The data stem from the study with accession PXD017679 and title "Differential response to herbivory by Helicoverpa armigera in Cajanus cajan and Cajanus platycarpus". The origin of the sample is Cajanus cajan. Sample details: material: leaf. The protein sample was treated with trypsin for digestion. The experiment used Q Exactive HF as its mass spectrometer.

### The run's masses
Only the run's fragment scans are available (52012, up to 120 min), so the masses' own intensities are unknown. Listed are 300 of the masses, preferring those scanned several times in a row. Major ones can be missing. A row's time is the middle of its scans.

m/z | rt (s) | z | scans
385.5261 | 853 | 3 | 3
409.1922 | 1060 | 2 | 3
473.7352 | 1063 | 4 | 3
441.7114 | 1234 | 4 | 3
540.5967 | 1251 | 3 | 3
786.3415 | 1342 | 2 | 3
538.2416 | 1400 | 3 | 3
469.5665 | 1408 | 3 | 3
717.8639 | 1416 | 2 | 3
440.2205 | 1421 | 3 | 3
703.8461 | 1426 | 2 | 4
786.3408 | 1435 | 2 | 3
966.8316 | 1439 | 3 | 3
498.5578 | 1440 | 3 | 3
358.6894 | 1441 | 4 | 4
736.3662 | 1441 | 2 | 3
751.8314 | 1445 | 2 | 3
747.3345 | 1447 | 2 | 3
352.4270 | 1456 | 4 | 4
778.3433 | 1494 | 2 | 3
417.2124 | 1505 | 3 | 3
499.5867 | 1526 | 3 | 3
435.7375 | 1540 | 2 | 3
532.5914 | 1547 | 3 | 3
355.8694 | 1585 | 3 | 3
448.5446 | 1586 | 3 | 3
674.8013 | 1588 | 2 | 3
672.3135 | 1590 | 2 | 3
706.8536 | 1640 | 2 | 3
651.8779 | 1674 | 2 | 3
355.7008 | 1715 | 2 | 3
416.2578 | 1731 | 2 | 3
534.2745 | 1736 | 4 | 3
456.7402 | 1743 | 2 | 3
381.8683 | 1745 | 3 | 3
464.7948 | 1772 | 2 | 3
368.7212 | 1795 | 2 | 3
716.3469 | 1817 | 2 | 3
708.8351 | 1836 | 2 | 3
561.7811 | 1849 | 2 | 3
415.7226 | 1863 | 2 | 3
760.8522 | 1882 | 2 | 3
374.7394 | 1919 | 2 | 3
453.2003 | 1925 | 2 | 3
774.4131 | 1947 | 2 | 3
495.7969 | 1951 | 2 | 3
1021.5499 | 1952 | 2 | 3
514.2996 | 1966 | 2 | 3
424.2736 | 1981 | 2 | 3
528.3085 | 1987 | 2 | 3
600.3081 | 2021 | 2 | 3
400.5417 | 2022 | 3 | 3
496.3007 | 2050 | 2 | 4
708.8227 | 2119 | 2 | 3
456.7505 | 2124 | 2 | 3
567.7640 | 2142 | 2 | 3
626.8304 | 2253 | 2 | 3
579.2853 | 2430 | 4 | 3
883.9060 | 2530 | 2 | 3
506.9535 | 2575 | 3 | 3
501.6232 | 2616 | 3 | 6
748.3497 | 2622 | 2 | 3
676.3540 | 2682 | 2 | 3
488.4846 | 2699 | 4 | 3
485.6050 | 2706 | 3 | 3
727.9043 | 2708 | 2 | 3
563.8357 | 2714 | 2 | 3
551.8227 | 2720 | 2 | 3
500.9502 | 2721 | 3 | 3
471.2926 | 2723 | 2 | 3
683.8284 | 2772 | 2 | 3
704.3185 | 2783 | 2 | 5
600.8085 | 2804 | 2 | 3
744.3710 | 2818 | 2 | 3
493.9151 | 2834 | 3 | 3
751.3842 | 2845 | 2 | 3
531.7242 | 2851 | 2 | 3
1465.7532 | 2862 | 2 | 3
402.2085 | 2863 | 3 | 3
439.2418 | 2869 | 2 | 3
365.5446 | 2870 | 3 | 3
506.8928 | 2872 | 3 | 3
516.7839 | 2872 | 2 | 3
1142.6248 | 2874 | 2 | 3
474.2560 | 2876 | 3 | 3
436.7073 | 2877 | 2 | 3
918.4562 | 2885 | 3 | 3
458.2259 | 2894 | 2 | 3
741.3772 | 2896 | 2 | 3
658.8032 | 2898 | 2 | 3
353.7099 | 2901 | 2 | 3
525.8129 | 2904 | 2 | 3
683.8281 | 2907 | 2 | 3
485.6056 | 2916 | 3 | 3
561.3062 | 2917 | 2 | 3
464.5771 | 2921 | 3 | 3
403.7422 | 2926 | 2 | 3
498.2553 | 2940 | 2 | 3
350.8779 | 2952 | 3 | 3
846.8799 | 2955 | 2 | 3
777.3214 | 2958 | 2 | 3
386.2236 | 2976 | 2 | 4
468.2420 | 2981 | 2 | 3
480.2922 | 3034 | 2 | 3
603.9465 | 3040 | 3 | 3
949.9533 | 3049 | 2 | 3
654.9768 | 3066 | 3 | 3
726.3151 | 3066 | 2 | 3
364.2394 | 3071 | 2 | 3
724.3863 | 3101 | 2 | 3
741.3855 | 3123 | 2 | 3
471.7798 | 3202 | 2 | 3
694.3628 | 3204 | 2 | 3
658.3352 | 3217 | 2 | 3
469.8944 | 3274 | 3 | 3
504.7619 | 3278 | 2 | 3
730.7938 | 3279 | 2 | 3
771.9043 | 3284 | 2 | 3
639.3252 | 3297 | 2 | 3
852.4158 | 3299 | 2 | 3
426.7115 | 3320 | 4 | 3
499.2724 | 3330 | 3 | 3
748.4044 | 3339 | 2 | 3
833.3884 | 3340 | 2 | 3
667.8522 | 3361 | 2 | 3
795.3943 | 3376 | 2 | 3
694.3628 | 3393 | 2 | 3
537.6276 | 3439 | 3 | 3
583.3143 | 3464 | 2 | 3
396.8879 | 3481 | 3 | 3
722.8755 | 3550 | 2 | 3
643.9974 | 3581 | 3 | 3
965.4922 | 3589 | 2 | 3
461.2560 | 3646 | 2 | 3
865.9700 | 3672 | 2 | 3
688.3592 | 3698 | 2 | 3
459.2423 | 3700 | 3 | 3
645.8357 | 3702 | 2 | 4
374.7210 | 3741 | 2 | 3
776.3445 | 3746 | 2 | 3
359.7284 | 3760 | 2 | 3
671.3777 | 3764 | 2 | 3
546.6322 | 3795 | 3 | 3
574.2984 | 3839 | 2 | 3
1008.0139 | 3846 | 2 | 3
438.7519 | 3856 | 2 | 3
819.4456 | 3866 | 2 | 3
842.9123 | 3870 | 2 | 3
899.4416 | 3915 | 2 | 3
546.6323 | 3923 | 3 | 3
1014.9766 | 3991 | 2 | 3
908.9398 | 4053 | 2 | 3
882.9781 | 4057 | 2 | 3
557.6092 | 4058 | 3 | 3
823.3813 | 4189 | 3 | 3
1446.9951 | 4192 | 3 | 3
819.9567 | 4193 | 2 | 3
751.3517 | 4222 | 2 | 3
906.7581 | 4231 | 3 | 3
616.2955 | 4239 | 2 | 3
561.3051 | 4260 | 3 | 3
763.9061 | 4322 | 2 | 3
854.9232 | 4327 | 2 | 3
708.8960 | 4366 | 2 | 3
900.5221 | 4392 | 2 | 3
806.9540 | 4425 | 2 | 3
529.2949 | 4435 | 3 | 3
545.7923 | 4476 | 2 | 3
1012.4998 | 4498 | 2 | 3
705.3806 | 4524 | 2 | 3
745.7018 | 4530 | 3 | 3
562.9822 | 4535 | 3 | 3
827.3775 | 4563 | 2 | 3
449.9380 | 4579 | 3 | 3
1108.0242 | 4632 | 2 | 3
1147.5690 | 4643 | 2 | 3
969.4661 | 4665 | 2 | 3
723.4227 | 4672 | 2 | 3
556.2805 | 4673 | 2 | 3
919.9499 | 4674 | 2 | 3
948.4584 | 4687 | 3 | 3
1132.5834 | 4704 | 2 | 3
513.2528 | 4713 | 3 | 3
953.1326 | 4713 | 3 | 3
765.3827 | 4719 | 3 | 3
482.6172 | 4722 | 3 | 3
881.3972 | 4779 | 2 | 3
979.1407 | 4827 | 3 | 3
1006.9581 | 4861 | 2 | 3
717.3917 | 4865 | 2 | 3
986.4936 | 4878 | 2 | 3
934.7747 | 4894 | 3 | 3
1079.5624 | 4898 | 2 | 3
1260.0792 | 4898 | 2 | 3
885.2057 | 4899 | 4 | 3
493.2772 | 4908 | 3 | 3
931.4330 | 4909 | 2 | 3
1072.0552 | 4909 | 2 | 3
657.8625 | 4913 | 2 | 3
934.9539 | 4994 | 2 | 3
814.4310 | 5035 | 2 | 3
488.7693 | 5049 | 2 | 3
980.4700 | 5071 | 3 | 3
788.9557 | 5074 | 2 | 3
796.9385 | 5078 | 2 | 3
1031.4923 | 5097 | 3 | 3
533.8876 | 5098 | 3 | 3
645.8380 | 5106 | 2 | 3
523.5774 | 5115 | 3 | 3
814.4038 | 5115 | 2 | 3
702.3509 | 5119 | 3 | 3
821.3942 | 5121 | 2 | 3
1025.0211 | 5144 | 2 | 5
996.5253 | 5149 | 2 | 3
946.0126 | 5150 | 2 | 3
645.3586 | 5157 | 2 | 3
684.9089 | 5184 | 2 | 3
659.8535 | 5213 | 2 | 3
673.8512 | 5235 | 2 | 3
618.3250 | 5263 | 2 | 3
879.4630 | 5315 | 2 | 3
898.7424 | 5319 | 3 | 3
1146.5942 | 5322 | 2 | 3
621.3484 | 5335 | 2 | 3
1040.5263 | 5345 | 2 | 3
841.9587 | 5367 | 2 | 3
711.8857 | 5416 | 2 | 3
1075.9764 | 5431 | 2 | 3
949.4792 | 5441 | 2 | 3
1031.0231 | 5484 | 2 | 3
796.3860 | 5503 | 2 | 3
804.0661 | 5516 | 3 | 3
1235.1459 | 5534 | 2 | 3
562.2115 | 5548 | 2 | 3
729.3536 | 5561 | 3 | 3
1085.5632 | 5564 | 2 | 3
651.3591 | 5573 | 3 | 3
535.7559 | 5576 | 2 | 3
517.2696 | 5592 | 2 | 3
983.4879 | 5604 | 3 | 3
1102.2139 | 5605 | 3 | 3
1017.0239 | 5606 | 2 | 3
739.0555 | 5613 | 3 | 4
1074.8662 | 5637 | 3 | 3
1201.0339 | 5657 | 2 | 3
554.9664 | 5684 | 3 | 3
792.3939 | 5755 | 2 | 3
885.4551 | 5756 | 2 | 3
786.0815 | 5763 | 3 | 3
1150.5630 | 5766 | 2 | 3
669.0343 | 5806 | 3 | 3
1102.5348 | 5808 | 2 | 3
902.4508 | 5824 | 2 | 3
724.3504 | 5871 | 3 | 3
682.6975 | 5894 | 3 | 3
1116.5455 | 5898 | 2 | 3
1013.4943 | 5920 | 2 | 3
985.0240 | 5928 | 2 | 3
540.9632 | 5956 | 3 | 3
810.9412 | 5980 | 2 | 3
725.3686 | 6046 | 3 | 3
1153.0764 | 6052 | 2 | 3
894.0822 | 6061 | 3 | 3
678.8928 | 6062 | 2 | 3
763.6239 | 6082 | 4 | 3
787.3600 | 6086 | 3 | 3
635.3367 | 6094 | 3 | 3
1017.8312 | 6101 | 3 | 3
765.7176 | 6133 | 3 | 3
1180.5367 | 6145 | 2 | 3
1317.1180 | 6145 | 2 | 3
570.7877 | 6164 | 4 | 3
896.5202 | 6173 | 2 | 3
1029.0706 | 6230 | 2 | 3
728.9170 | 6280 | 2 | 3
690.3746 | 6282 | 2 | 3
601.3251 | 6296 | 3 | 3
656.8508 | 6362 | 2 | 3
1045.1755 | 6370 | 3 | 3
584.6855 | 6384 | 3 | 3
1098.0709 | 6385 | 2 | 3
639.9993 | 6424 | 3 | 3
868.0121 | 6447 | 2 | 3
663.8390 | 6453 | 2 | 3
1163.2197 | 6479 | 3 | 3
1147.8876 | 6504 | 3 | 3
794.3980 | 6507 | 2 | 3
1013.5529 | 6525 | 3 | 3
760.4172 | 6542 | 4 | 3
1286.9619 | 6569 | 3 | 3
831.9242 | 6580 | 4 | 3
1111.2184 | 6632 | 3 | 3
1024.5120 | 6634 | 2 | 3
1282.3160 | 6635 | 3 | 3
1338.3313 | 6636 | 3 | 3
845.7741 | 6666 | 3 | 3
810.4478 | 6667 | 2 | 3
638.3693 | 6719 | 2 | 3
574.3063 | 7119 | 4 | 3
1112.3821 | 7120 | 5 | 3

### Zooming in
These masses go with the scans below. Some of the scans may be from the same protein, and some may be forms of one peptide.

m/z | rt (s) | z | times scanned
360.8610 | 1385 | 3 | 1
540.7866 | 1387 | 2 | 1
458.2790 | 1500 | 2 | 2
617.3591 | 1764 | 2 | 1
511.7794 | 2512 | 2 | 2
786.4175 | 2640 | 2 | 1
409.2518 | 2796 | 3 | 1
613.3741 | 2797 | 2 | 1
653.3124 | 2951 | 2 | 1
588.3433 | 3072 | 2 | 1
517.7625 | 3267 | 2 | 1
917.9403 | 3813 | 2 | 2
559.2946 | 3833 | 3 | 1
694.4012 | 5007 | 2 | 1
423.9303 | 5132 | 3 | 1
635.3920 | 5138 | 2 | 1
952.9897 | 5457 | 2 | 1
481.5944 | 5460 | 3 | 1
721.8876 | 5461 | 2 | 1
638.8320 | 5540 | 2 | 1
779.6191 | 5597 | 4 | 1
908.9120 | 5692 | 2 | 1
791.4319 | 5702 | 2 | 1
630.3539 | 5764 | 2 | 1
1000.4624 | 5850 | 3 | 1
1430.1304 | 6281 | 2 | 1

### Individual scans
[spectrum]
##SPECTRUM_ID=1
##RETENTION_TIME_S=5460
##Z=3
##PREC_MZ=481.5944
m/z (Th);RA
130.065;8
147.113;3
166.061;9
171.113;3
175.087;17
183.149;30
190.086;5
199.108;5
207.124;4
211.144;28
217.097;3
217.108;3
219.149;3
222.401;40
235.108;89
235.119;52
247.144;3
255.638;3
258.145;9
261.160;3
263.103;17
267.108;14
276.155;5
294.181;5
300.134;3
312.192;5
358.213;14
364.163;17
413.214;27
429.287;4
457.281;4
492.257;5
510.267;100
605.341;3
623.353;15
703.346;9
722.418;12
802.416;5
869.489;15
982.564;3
Possible sequences:
1. DFTPLFVIPHEK [near certain]
Ion assignments: [(147.113, "y1"), (276.155, "y2"), (413.214, "y3"), (510.267, "y4"), (255.638, "y4^2"), (623.353, "y5"), (722.418, "y6"), (869.489, "y7"), (982.564, "y8"), (263.103, "b2"), (258.145, "y2-H2O"), (492.257, "y4-H2O"), (605.341, "y5-H2O"), (703.346, "b6-H2O"), (802.416, "b7-H2O"), (235.108, "a2"), (171.113, "internal TP-CO"), (183.149, "internal PL-CO"), (199.108, "internal TP"), (207.124, "internal PH-CO"), (211.144, "internal PL"), (219.149, "internal FV-CO"), (235.119, "internal PH"), (247.144, "internal FV"), (261.160, "internal LF"), (267.108, "internal HE"), (294.181, "internal TPL-H2O"), (312.192, "internal TPL"), (358.213, "internal PLF"), (364.163, "internal PHE"), (457.281, "internal PLFV")]

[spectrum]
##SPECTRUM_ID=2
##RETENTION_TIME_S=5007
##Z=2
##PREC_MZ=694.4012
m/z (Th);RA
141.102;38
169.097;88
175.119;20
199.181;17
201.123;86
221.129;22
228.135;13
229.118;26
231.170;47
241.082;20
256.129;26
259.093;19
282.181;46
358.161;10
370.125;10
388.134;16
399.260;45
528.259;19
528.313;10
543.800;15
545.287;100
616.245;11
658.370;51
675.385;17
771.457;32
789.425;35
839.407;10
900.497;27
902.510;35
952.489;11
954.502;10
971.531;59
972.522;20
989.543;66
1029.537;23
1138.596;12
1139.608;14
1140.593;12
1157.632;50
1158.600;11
Possible sequences:
1. KAVQTFNLSPALV [near certain]
Ion assignments: [(231.170, "y2"), (399.260, "y4"), (528.313, "b5"), (675.385, "b6"), (789.425, "b7"), (902.510, "b8"), (989.543, "b9"), (543.800, "b10^2"), (1157.632, "b11"), (282.181, "b3-NH3"), (971.531, "b9-H2O"), (972.522, "b9-NH3"), (256.129, "internal SPA")]
Likely co-fragmented peptide: DIEEEIIPLC(cam)R, charge 2, m/z 693.85; its peaks: y1 175.119, b2 229.118, b3 358.161, y4 545.287, b5 616.245, y5 658.370, y6 771.457, y7 900.497, y8 1029.537

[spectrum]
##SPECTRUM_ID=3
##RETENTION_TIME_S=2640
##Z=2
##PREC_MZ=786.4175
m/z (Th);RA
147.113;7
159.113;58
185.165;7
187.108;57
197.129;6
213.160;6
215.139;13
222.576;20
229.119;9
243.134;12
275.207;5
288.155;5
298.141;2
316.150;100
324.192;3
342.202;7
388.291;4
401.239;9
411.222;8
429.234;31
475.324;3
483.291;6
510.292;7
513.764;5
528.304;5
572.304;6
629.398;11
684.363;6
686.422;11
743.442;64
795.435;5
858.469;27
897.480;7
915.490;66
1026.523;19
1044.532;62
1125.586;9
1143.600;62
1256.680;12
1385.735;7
Possible sequences: no reliable match

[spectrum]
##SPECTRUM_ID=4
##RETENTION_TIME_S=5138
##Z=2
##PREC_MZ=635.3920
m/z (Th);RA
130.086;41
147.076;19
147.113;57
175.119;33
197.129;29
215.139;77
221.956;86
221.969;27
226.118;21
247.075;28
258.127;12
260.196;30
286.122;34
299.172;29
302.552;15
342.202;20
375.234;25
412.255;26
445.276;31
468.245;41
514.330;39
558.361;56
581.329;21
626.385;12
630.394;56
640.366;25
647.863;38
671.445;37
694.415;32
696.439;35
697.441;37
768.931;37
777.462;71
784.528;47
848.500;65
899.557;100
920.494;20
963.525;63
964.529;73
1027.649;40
Possible sequences:
1. EIKDLILNAIK [near certain]
Ion assignments: [(147.113, "y1"), (260.196, "y2"), (445.276, "y4"), (558.361, "y5"), (671.445, "y6"), (784.528, "y7"), (899.557, "y8"), (1027.649, "y9"), (514.330, "y9^2"), (130.086, "y1-NH3"), (468.245, "b4-H2O"), (581.329, "b5-H2O"), (694.415, "b6-H2O"), (215.139, "a2"), (626.385, "precursor-H2O^2"), (299.172, "internal LNA"), (342.202, "internal DLI"), (412.255, "internal ILNA")]

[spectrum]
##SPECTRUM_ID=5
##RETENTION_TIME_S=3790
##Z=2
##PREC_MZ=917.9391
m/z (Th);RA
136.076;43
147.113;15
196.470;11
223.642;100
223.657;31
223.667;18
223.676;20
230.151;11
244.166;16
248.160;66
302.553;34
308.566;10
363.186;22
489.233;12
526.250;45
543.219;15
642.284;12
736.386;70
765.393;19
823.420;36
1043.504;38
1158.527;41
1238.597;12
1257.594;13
Possible sequences: not identified

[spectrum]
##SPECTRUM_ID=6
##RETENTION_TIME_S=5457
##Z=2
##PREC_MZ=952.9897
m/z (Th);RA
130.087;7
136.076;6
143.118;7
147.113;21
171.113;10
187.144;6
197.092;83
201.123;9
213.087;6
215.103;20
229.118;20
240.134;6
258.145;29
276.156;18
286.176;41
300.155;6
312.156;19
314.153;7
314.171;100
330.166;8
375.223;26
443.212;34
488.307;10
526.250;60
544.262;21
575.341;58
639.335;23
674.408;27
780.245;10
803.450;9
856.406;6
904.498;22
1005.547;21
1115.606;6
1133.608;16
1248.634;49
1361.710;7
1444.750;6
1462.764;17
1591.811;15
Possible sequences: not identified

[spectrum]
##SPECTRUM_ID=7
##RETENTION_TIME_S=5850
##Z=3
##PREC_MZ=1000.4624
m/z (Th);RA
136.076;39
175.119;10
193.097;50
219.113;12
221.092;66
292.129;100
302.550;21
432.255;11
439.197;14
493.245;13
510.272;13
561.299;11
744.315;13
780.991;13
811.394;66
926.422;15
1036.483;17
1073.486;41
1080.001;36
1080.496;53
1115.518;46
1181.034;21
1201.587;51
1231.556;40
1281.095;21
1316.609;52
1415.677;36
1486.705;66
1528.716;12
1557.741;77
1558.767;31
Possible sequences:
1. GYAFVTMASGEEAQAAVDKFDSYELSGR [near certain]
Ion assignments: [(175.119, "y1"), (432.255, "y4"), (561.299, "y5"), (811.394, "y7"), (926.422, "y8"), (1073.486, "y9"), (1201.587, "y10"), (1316.609, "y11"), (1415.677, "y12"), (1486.705, "y13"), (1557.741, "y14"), (1036.483, "y19^2"), (1080.001, "y20^2"), (1115.518, "y21^2"), (1181.034, "y22^2"), (1231.556, "y23^2"), (1281.095, "y24^2"), (221.092, "b2"), (292.129, "b3"), (439.197, "b4"), (193.097, "a2"), (219.113, "internal AF"), (136.076, "imm Y"), (1080.496, "y20^2+i")]

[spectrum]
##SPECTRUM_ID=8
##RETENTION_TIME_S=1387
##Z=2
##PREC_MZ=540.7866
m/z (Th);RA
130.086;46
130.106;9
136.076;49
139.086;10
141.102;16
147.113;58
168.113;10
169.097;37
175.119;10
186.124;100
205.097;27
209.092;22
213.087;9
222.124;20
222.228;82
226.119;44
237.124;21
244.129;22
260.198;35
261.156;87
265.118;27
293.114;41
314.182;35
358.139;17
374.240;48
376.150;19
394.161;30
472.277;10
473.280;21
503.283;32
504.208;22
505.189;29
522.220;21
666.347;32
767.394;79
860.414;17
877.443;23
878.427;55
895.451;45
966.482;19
Possible sequences:
1. GKQTYELNK [near certain]
Ion assignments: [(147.113, "y1"), (261.156, "y2"), (374.240, "y3"), (503.283, "y4"), (666.347, "y5"), (767.394, "y6"), (895.451, "y7"), (186.124, "b2"), (314.182, "b3"), (130.086, "y1-NH3"), (244.129, "y2-NH3"), (877.443, "y7-H2O"), (878.427, "y7-NH3"), (168.113, "b2-H2O"), (169.097, "b2-NH3"), (237.124, "internal TY-CO"), (265.118, "internal TY"), (293.114, "internal YE"), (376.150, "internal TYE-H2O"), (394.161, "internal TYE"), (522.220, "internal QTYE"), (136.076, "imm Y")]

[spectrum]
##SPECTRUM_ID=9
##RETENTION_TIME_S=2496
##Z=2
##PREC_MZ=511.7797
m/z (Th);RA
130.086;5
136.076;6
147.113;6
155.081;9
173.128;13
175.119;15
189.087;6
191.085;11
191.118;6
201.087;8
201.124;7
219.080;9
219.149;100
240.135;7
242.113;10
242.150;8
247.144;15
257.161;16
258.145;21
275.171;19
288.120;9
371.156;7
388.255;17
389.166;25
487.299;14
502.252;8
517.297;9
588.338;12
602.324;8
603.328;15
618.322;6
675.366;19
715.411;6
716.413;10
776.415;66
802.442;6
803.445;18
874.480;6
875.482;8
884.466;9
Possible sequences:
1. FVTSAEIQK [near certain]
Ion assignments: [(147.113, "y1"), (275.171, "y2"), (388.255, "y3"), (517.297, "y4"), (588.338, "y5"), (675.366, "y6"), (776.415, "y7"), (875.482, "y8"), (247.144, "b2"), (130.086, "y1-NH3"), (257.161, "y2-H2O"), (258.145, "y2-NH3"), (219.149, "a2"), (173.128, "internal VT-CO"), (189.087, "internal TS"), (201.087, "internal AE"), (201.124, "internal VT"), (242.150, "internal IQ"), (288.120, "internal SAE"), (389.166, "internal TSAE")]

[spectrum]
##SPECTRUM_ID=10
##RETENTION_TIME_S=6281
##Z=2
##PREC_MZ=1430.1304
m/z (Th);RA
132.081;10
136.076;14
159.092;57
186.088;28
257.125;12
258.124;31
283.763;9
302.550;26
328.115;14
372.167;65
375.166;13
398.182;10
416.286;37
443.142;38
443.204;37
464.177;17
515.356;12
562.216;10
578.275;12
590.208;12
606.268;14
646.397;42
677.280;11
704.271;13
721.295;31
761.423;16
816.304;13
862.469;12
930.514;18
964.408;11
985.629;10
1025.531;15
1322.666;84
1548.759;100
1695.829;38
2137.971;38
Possible sequences:
1. WANAYDPDDDFPEPAEYTDMVGVLK selected as M+1 [near certain]
Ion assignments: [(416.286, "y4"), (515.356, "y5"), (646.397, "y6"), (761.423, "y7"), (862.469, "y8"), (1025.531, "y9"), (1322.666, "y12"), (1548.759, "y14"), (1695.829, "y15"), (2137.971, "y19"), (258.124, "b2"), (372.167, "b3"), (443.204, "b4"), (606.268, "b5"), (721.295, "b6"), (704.271, "b6-NH3"), (578.275, "a5"), (186.088, "internal AN"), (257.125, "internal ANA"), (328.115, "internal DPD"), (443.142, "internal DPDD"), (464.177, "internal NAYD"), (590.208, "internal PDDDF"), (677.280, "internal PAEYTD"), (136.076, "imm Y"), (159.092, "imm W")]

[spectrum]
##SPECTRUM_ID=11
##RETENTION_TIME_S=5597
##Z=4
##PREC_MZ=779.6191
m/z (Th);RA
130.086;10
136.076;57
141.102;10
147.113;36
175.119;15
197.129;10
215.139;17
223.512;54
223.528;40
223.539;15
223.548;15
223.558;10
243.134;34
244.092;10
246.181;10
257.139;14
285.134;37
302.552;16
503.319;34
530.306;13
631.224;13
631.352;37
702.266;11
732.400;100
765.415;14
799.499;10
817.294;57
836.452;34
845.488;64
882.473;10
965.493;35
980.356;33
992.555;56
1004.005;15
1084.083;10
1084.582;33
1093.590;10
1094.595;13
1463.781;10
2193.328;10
Possible sequences:
1. HFDC(cam)AADYKNEAEVGEALKEAFDSGLVK selected as M+2 [likely]
2. HFDC(cam)AADYKN(deam)EAEVGEALKEAFDSGLVK selected as M+1 [long shot]
Ion assignments (first sequence): [(147.113, "y1"), (246.181, "y2"), (503.319, "y5"), (765.415, "y7"), (836.452, "y8"), (965.493, "y9"), (1093.590, "y10"), (1463.781, "y14"), (285.134, "b2"), (631.224, "b5"), (702.266, "b6"), (817.294, "b7"), (980.356, "b8"), (130.086, "y1-NH3"), (257.139, "a2"), (244.092, "internal NE"), (136.076, "imm Y"), (1094.595, "y10+i")]

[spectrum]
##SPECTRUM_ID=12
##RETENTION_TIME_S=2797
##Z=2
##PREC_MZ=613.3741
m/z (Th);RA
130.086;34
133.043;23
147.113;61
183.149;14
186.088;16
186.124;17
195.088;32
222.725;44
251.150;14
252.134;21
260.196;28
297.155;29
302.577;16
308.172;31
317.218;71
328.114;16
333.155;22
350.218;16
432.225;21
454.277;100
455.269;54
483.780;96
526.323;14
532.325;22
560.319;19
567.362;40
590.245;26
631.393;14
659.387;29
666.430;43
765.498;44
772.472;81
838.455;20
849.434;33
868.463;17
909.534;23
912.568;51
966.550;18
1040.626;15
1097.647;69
Possible sequences:
1. KGQFVVIHGIK [near certain]
Ion assignments: [(147.113, "y1"), (260.196, "y2"), (317.218, "y3"), (454.277, "y4"), (567.362, "y5"), (666.430, "y6"), (765.498, "y7"), (912.568, "y8"), (1040.626, "y9"), (1097.647, "y10"), (186.124, "b2"), (560.319, "b5"), (659.387, "b6"), (772.472, "b7"), (909.534, "b8"), (455.269, "b8^2"), (966.550, "b9"), (483.780, "b9^2"), (130.086, "y1-NH3"), (297.155, "b3-NH3"), (532.325, "a5"), (631.393, "a6"), (186.088, "internal GQ"), (195.088, "internal HG"), (251.150, "internal IH"), (308.172, "internal IHG"), (333.155, "internal GQF"), (350.218, "internal VIH"), (432.225, "internal GQFV")]

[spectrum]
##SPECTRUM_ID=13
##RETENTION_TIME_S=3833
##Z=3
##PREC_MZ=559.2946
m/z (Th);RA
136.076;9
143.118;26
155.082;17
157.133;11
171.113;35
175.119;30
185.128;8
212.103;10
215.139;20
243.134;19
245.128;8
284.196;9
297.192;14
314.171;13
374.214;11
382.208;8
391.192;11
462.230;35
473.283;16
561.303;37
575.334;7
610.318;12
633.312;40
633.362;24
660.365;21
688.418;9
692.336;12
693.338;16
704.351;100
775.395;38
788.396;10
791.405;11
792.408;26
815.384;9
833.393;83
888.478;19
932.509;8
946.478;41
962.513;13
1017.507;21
Possible sequences:
1. DKYPGVQIDVVASER [near certain]
Ion assignments: [(175.119, "y1"), (391.192, "y3"), (462.230, "y4"), (561.303, "y5"), (660.365, "y6"), (775.395, "y7"), (888.478, "y8"), (788.396, "b7"), (314.171, "internal DVV"), (382.208, "internal PGVQ"), (610.318, "internal PGVQID"), (136.076, "imm Y")]
Likely co-fragmented peptide: VALEAC(cam)VQAR, charge 2, m/z 558.79; its peaks: b2 171.113, b3 284.196, y3 374.214, y4 473.283, y5 633.312, y6 704.351, y7 833.393, y8 946.478

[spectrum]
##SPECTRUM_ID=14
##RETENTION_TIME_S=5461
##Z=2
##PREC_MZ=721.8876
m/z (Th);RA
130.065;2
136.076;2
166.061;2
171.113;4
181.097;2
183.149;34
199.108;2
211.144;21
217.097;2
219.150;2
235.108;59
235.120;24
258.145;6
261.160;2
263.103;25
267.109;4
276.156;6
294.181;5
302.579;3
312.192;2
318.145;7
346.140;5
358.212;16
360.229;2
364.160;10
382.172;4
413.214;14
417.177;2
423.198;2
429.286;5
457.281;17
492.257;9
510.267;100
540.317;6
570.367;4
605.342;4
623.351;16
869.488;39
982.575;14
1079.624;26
Same neutral mass as scan 1, at another charge and at about the same time. The peaks in common include scan 1's b2, y2, y3, y4, y5, y7 and y8.
Possible sequences:
1. DFTPLFVIPHEK [near certain]
Ion assignments: [(276.156, "y2"), (413.214, "y3"), (510.267, "y4"), (623.351, "y5"), (869.488, "y7"), (982.575, "y8"), (1079.624, "y9"), (540.317, "y9^2"), (263.103, "b2"), (258.145, "y2-H2O"), (492.257, "y4-H2O"), (605.342, "y5-H2O"), (346.140, "b3-H2O"), (235.108, "a2"), (171.113, "internal TP-CO"), (181.097, "internal TP-H2O"), (183.149, "internal PL-CO"), (199.108, "internal TP"), (211.144, "internal PL"), (235.120, "internal PH"), (261.160, "internal LF"), (267.109, "internal HE"), (294.181, "internal TPL-H2O"), (312.192, "internal TPL"), (358.212, "internal PLF"), (360.229, "internal LFV"), (364.160, "internal PHE"), (457.281, "internal PLFV"), (570.367, "internal PLFVI")]

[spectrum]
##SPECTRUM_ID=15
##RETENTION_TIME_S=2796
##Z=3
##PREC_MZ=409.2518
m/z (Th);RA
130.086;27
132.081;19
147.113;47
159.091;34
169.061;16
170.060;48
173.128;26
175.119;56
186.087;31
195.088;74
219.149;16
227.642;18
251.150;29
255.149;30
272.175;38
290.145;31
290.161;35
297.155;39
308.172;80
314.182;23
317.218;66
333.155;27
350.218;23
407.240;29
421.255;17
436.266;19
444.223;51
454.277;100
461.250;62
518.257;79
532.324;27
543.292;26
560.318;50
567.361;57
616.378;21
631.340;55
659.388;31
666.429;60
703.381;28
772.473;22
The same neutral mass as scan 12, in a different charge state and at about the same time. Shared peaks include that scan's b5, b6, b7, y1, y3, y4, y5 and y6.
Possible sequences:
1. KGQFVVIHGIK [near certain]
Ion assignments: [(147.113, "y1"), (317.218, "y3"), (454.277, "y4"), (227.642, "y4^2"), (567.361, "y5"), (666.429, "y6"), (314.182, "b3"), (461.250, "b4"), (560.318, "b5"), (659.388, "b6"), (772.473, "b7"), (130.086, "y1-NH3"), (436.266, "y4-H2O"), (297.155, "b3-NH3"), (444.223, "b4-NH3"), (543.292, "b5-NH3"), (532.324, "a5"), (186.087, "internal GQ"), (195.088, "internal HG"), (251.150, "internal IH"), (308.172, "internal IHG"), (333.155, "internal GQF"), (350.218, "internal VIH"), (407.240, "internal VIHG"), (421.255, "internal IHGI")]

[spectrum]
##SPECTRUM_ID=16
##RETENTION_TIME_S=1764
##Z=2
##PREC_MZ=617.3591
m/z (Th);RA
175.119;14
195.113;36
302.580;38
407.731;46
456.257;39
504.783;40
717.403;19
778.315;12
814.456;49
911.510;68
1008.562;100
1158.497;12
Possible sequences:
1. KPPPPPPPPGPR [very likely]
Ion assignments: [(175.119, "y1"), (717.403, "y7"), (814.456, "y8"), (407.731, "y8^2"), (911.510, "y9"), (456.257, "y9^2"), (1008.562, "y10"), (504.783, "y10^2"), (195.113, "internal PP")]

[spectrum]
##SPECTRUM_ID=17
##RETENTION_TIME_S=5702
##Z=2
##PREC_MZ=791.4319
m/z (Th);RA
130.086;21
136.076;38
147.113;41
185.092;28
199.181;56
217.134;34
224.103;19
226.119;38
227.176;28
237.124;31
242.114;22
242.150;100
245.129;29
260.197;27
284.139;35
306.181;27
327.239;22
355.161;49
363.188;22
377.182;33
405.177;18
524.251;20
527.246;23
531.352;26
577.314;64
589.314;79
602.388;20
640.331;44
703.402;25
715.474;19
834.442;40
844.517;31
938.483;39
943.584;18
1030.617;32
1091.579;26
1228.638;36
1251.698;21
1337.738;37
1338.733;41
Possible sequences:
1. FPSGYSVEIASLALK [near certain]
Ion assignments: [(147.113, "y1"), (260.197, "y2"), (531.352, "y5"), (602.388, "y6"), (715.474, "y7"), (844.517, "y8"), (943.584, "y9"), (1030.617, "y10"), (1337.738, "y13"), (245.129, "b2"), (130.086, "y1-NH3"), (217.134, "a2"), (224.103, "internal PSG-H2O"), (242.114, "internal PSG"), (405.177, "internal PSGY"), (136.076, "imm Y"), (1338.733, "y13+i")]

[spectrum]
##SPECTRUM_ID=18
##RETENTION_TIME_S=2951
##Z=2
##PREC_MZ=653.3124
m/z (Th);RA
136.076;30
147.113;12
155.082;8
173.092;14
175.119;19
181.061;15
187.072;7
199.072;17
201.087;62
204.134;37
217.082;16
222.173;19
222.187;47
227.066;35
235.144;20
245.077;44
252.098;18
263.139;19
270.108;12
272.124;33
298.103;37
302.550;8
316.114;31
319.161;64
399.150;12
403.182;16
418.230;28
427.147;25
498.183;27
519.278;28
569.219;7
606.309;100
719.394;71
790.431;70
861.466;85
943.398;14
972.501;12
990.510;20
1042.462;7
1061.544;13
Possible sequences:
1. EDAEAAISTVDGK [near certain]
Ion assignments: [(147.113, "y1"), (204.134, "y2"), (319.161, "y3"), (418.230, "y4"), (519.278, "y5"), (606.309, "y6"), (719.394, "y7"), (790.431, "y8"), (861.466, "y9"), (990.510, "y10"), (1061.544, "y11"), (245.077, "b2"), (316.114, "b3"), (972.501, "y10-H2O"), (227.066, "b2-H2O"), (298.103, "b3-H2O"), (427.147, "b4-H2O"), (498.183, "b5-H2O"), (569.219, "b6-H2O"), (217.082, "a2"), (173.092, "internal AE-CO"), (187.072, "internal DA"), (201.087, "internal AE"), (272.124, "internal AEA"), (403.182, "internal STVD")]

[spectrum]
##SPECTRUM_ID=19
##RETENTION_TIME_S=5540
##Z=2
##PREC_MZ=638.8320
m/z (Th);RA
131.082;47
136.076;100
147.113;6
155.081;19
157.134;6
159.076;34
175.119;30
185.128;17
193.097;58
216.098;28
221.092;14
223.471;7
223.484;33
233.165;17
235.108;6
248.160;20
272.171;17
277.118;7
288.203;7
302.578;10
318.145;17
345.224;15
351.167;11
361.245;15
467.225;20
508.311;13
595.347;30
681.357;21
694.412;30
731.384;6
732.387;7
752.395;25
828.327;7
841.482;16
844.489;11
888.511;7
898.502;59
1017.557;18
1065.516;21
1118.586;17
Possible sequences:
1. SAGYGFVSFLTK [near certain]
Ion assignments: [(147.113, "y1"), (248.160, "y2"), (361.245, "y3"), (508.311, "y4"), (595.347, "y5"), (694.412, "y6"), (841.482, "y7"), (898.502, "y8"), (1118.586, "y10"), (159.076, "b2"), (216.098, "b3"), (131.082, "a2"), (193.097, "internal GY-CO"), (221.092, "internal GY"), (235.108, "internal SF"), (467.225, "internal YGFV"), (136.076, "imm Y")]

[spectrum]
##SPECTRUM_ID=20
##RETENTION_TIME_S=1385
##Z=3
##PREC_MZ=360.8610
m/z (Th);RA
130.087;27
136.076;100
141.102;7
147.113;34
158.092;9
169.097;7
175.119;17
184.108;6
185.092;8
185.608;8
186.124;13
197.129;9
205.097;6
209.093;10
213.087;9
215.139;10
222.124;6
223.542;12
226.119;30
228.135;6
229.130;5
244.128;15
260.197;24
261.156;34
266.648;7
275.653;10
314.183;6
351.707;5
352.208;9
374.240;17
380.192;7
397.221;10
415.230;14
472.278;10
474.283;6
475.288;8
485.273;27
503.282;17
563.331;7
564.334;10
Same neutral mass as scan 8, at another charge and at about the same time. Recurring here: scan 8's b2, b3, y1, y2, y3 and y4.
Possible sequences:
1. GKQTYELNK [near certain]
Ion assignments: [(147.113, "y1"), (261.156, "y2"), (374.240, "y3"), (503.282, "y4"), (186.124, "b2"), (314.183, "b3"), (415.230, "b4"), (130.087, "y1-NH3"), (244.128, "y2-NH3"), (485.273, "y4-H2O"), (169.097, "b2-NH3"), (397.221, "b4-H2O"), (228.135, "internal LN"), (136.076, "imm Y")]

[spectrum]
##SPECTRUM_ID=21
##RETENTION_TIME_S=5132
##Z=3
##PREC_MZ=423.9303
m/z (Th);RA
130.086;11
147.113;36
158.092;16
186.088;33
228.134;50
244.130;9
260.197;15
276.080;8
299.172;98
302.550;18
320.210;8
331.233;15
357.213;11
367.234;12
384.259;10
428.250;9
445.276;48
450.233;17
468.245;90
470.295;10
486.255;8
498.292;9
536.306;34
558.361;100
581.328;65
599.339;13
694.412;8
Same neutral mass as scan 4, at another charge and at about the same time. Shared peaks include scan 4's y1, y2, y4 and y5.
Possible sequences:
1. EIKDLILNAIK [near certain]
Ion assignments: [(147.113, "y1"), (260.197, "y2"), (331.233, "y3"), (445.276, "y4"), (558.361, "y5"), (486.255, "b4"), (599.339, "b5"), (130.086, "y1-NH3"), (428.250, "y4-NH3"), (384.259, "y7-NH3^2"), (468.245, "b4-H2O"), (581.328, "b5-H2O"), (694.412, "b6-H2O"), (158.092, "internal NA-CO"), (186.088, "internal NA"), (228.134, "internal LN"), (244.130, "internal KD"), (299.172, "internal LNA"), (357.213, "internal IKD"), (470.295, "internal IKDL")]

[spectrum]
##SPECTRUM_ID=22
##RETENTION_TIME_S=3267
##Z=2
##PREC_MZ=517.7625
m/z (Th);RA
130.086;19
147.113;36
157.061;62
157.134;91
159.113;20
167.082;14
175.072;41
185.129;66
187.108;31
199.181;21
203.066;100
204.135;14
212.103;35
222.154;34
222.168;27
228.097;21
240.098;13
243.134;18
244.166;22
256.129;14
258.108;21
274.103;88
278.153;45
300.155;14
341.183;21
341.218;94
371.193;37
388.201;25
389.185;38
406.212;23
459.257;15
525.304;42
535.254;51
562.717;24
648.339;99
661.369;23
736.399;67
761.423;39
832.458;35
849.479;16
Possible sequences:
1. SDALLEQMK [near certain]
Ion assignments: [(147.113, "y1"), (278.153, "y2"), (406.212, "y3"), (535.254, "y4"), (648.339, "y5"), (761.423, "y6"), (832.458, "y7"), (203.066, "b2"), (274.103, "b3"), (130.086, "y1-NH3"), (388.201, "y3-H2O"), (389.185, "y3-NH3"), (175.072, "a2"), (240.098, "internal EQ-H2O"), (243.134, "internal LE"), (258.108, "internal EQ"), (300.155, "internal DAL"), (371.193, "internal LEQ")]
Likely co-fragmented peptide: ALLPNPSPPK, charge 2, m/z 517.31; its peaks: b2 185.129, y2 244.166, y3 341.218, y5 525.304, y7 736.399, y8 849.479

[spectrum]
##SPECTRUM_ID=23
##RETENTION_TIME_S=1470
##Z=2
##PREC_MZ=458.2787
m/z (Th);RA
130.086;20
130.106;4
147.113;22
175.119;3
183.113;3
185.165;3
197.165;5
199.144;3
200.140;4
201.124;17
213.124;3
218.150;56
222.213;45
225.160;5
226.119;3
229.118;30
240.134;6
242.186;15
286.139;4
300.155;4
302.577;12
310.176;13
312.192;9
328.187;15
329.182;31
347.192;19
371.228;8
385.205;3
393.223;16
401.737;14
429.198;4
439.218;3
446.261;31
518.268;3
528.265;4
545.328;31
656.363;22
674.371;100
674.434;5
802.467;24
Possible sequences:
1. LKEVVEAK [near certain]
Ion assignments: [(147.113, "y1"), (218.150, "y2"), (347.192, "y3"), (446.261, "y4"), (545.328, "y5"), (674.371, "y6"), (802.467, "y7"), (401.737, "y7^2"), (242.186, "b2"), (371.228, "b3"), (130.086, "y1-NH3"), (200.140, "y2-H2O"), (201.124, "y2-NH3"), (329.182, "y3-H2O"), (656.363, "y6-H2O"), (393.223, "y7-NH3^2"), (225.160, "b2-NH3"), (199.144, "internal VV"), (229.118, "internal EV"), (300.155, "internal VEA"), (310.176, "internal EVV-H2O"), (328.187, "internal EVV")]

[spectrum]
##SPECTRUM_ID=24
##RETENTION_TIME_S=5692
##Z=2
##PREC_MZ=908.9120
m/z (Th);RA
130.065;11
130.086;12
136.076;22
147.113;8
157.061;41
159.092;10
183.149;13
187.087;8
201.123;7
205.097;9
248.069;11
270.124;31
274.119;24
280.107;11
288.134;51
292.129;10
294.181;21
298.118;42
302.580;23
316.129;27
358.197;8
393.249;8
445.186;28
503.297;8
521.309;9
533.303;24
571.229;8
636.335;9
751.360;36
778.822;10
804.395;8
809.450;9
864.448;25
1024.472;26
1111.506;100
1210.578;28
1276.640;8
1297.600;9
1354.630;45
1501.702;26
Possible sequences:
1. EWFGSVSC(cam)LDDQVFK [near certain]
Ion assignments: [(147.113, "y1"), (294.181, "y2"), (393.249, "y3"), (521.309, "y4"), (636.335, "y5"), (751.360, "y6"), (864.448, "y7"), (1024.472, "y8"), (1111.506, "y9"), (1210.578, "y10"), (1297.600, "y11"), (1354.630, "y12"), (1501.702, "y13"), (316.129, "b2"), (130.086, "y1-NH3"), (503.297, "y4-H2O"), (298.118, "b2-H2O"), (445.186, "b3-H2O"), (288.134, "a2"), (205.097, "internal FG"), (248.069, "internal SC(cam)"), (274.119, "internal C(cam)L"), (292.129, "internal FGS"), (159.092, "imm W")]

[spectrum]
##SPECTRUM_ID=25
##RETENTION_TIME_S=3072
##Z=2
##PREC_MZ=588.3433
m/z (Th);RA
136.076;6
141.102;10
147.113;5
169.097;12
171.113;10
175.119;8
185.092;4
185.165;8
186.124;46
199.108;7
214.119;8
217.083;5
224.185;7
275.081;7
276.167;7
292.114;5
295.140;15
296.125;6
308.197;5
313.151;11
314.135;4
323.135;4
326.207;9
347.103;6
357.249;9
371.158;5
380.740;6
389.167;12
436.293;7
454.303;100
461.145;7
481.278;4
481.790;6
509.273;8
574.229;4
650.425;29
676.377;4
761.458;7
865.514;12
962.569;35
Possible sequences:
1. NVPSQPVPPLK [near certain]
Ion assignments: [(147.113, "y1"), (357.249, "y3"), (454.303, "y4"), (650.425, "y6"), (865.514, "y8"), (962.569, "y9"), (481.790, "y9^2"), (214.119, "b2"), (436.293, "y4-H2O"), (761.458, "y7-NH3"), (186.124, "a2"), (185.092, "internal PS"), (295.140, "internal PSQ-H2O"), (308.197, "internal PPL"), (313.151, "internal PSQ"), (509.273, "internal PSQPV")]

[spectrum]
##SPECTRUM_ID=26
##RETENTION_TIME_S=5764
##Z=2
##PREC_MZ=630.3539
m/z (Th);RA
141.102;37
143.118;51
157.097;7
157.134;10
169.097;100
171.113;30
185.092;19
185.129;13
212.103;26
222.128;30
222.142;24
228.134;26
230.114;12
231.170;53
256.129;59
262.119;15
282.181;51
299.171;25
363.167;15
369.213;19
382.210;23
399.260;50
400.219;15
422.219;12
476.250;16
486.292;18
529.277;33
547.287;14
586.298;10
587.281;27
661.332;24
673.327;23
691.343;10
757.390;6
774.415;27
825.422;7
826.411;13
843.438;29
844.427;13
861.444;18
Relative to scan 2, this peptide measures about 128.09 Da lighter. Shared peaks include scan 2's y2 and y4. Moved by the same mass: that scan's b5 to 400.219 (b4 here), b6 to 547.287 (b5 here), b7 to 661.332 (b6 here), b8 to 774.415 (b7 here), b9 to 861.444 (b8 here).
Possible sequences:
1. AVQTFNLSPALV [near certain]
Ion assignments: [(231.170, "y2"), (399.260, "y4"), (486.292, "y5"), (171.113, "b2"), (299.171, "b3"), (400.219, "b4"), (547.287, "b5"), (661.332, "b6"), (774.415, "b7"), (861.444, "b8"), (382.210, "b4-H2O"), (529.277, "b5-H2O"), (757.390, "b7-NH3"), (843.438, "b8-H2O"), (844.427, "b8-NH3"), (143.118, "a2"), (141.102, "internal PA-CO"), (157.097, "internal SP-CO"), (157.134, "internal AL-CO"), (169.097, "internal PA"), (185.092, "internal SP"), (185.129, "internal AL"), (212.103, "internal QT-H2O"), (228.134, "internal VQ"), (230.114, "internal QT"), (256.129, "internal SPA"), (262.119, "internal FN"), (282.181, "internal PAL"), (363.167, "internal TFN"), (369.213, "internal LSPA"), (476.250, "internal VQTF")]

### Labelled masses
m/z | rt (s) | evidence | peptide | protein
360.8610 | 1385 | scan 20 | GKQTYELNK | Photosynthetic NDH subunit of subcomplex B 1, chloroplastic (A0A151SGN4)
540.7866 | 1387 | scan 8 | GKQTYELNK | Photosynthetic NDH subunit of subcomplex B 1, chloroplastic (A0A151SGN4)
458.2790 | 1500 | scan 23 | LKEVVEAK | Photosynthetic NDH subunit of subcomplex B 1, chloroplastic (A0A151SGN4)
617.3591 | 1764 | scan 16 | KPPPPPPPPGPR | RRM domain-containing protein (A0A151THB3)
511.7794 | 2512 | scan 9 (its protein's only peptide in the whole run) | FVTSAEIQK | Ubiquitin thioesterase (A0A151RBZ5) (rests on one peptide)
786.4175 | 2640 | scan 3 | unlabelled | -
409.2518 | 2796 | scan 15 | KGQFVVIHGIK | Photosynthetic NDH subunit of subcomplex B 1, chloroplastic (A0A151SGN4)
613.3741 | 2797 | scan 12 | KGQFVVIHGIK | Photosynthetic NDH subunit of subcomplex B 1, chloroplastic (A0A151SGN4)
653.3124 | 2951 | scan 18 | EDAEAAISTVDGK | RRM domain-containing protein (A0A151THB3)
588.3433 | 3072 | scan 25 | NVPSQPVPPLK | Photosynthetic NDH subunit of subcomplex B 1, chloroplastic (A0A151SGN4)
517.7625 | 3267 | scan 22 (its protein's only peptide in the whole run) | SDALLEQMK | Peroxisomal multifunctional enzyme type 2 (A0A151S806) (rests on one peptide)
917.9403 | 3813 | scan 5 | unlabelled | -
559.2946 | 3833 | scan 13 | DKYPGVQIDVVASER | Photosynthetic NDH subunit of subcomplex B 1, chloroplastic (A0A151SGN4)
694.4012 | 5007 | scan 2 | KAVQTFNLSPALV | Photosynthetic NDH subunit of subcomplex B 1, chloroplastic (A0A151SGN4)
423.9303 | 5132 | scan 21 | EIKDLILNAIK | NADP-dependent D-sorbitol-6-phosphate dehydrogenase (A0A151TMJ3)
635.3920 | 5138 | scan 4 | EIKDLILNAIK | NADP-dependent D-sorbitol-6-phosphate dehydrogenase (A0A151TMJ3)
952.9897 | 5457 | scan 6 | unlabelled | -
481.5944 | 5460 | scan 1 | DFTPLFVIPHEK | Photosynthetic NDH subunit of subcomplex B 1, chloroplastic (A0A151SGN4)
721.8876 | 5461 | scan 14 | DFTPLFVIPHEK | Photosynthetic NDH subunit of subcomplex B 1, chloroplastic (A0A151SGN4)
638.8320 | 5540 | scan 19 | SAGYGFVSFLTK | RRM domain-containing protein (A0A151THB3)
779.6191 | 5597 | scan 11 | HFDC(cam)AADYKNEAEVGEALKEAFDSGLVK selected as M+2 (uncertain) | NADP-dependent D-sorbitol-6-phosphate dehydrogenase (A0A151TMJ3)
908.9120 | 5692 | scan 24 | EWFGSVSC(cam)LDDQVFK | NADP-dependent D-sorbitol-6-phosphate dehydrogenase (A0A151TMJ3)
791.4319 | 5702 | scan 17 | FPSGYSVEIASLALK | Photosynthetic NDH subunit of subcomplex B 1, chloroplastic (A0A151SGN4)
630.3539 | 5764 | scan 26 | AVQTFNLSPALV | Photosynthetic NDH subunit of subcomplex B 1, chloroplastic (A0A151SGN4)
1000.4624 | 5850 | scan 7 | GYAFVTMASGEEAQAAVDKFDSYELSGR | RRM domain-containing protein (A0A151THB3)
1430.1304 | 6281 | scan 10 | WANAYDPDDDFPEPAEYTDMVGVLK selected as M+1 | Photosynthetic NDH subunit of subcomplex B 1, chloroplastic (A0A151SGN4)

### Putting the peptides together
- Scans 1, 2, 8, 10, 12, 13, 14, 15, 17, 20, 23, 25 and 26: 10 peptides of Photosynthetic NDH subunit of subcomplex B 1, chloroplastic (KK1_000062, A0A151SGN4). These scans cover residues 102-116, 147-170, 174-198, 276-286, 293-300, 308-318, 349-360 and 454-466 of its 466 residues.
- Scans 4, 11, 21 and 24: 3 peptides of NADP-dependent D-sorbitol-6-phosphate dehydrogenase (KK1_021903, A0A151TMJ3). These scans cover residues 25-35, 40-67 and 219-233 of its 309 residues.
- Scans 7, 16, 18 and 19: 4 peptides of RRM domain-containing protein (KK1_012711, A0A151THB3). These scans cover residues 106-133, 145-156 and 203-227 of its 274 residues.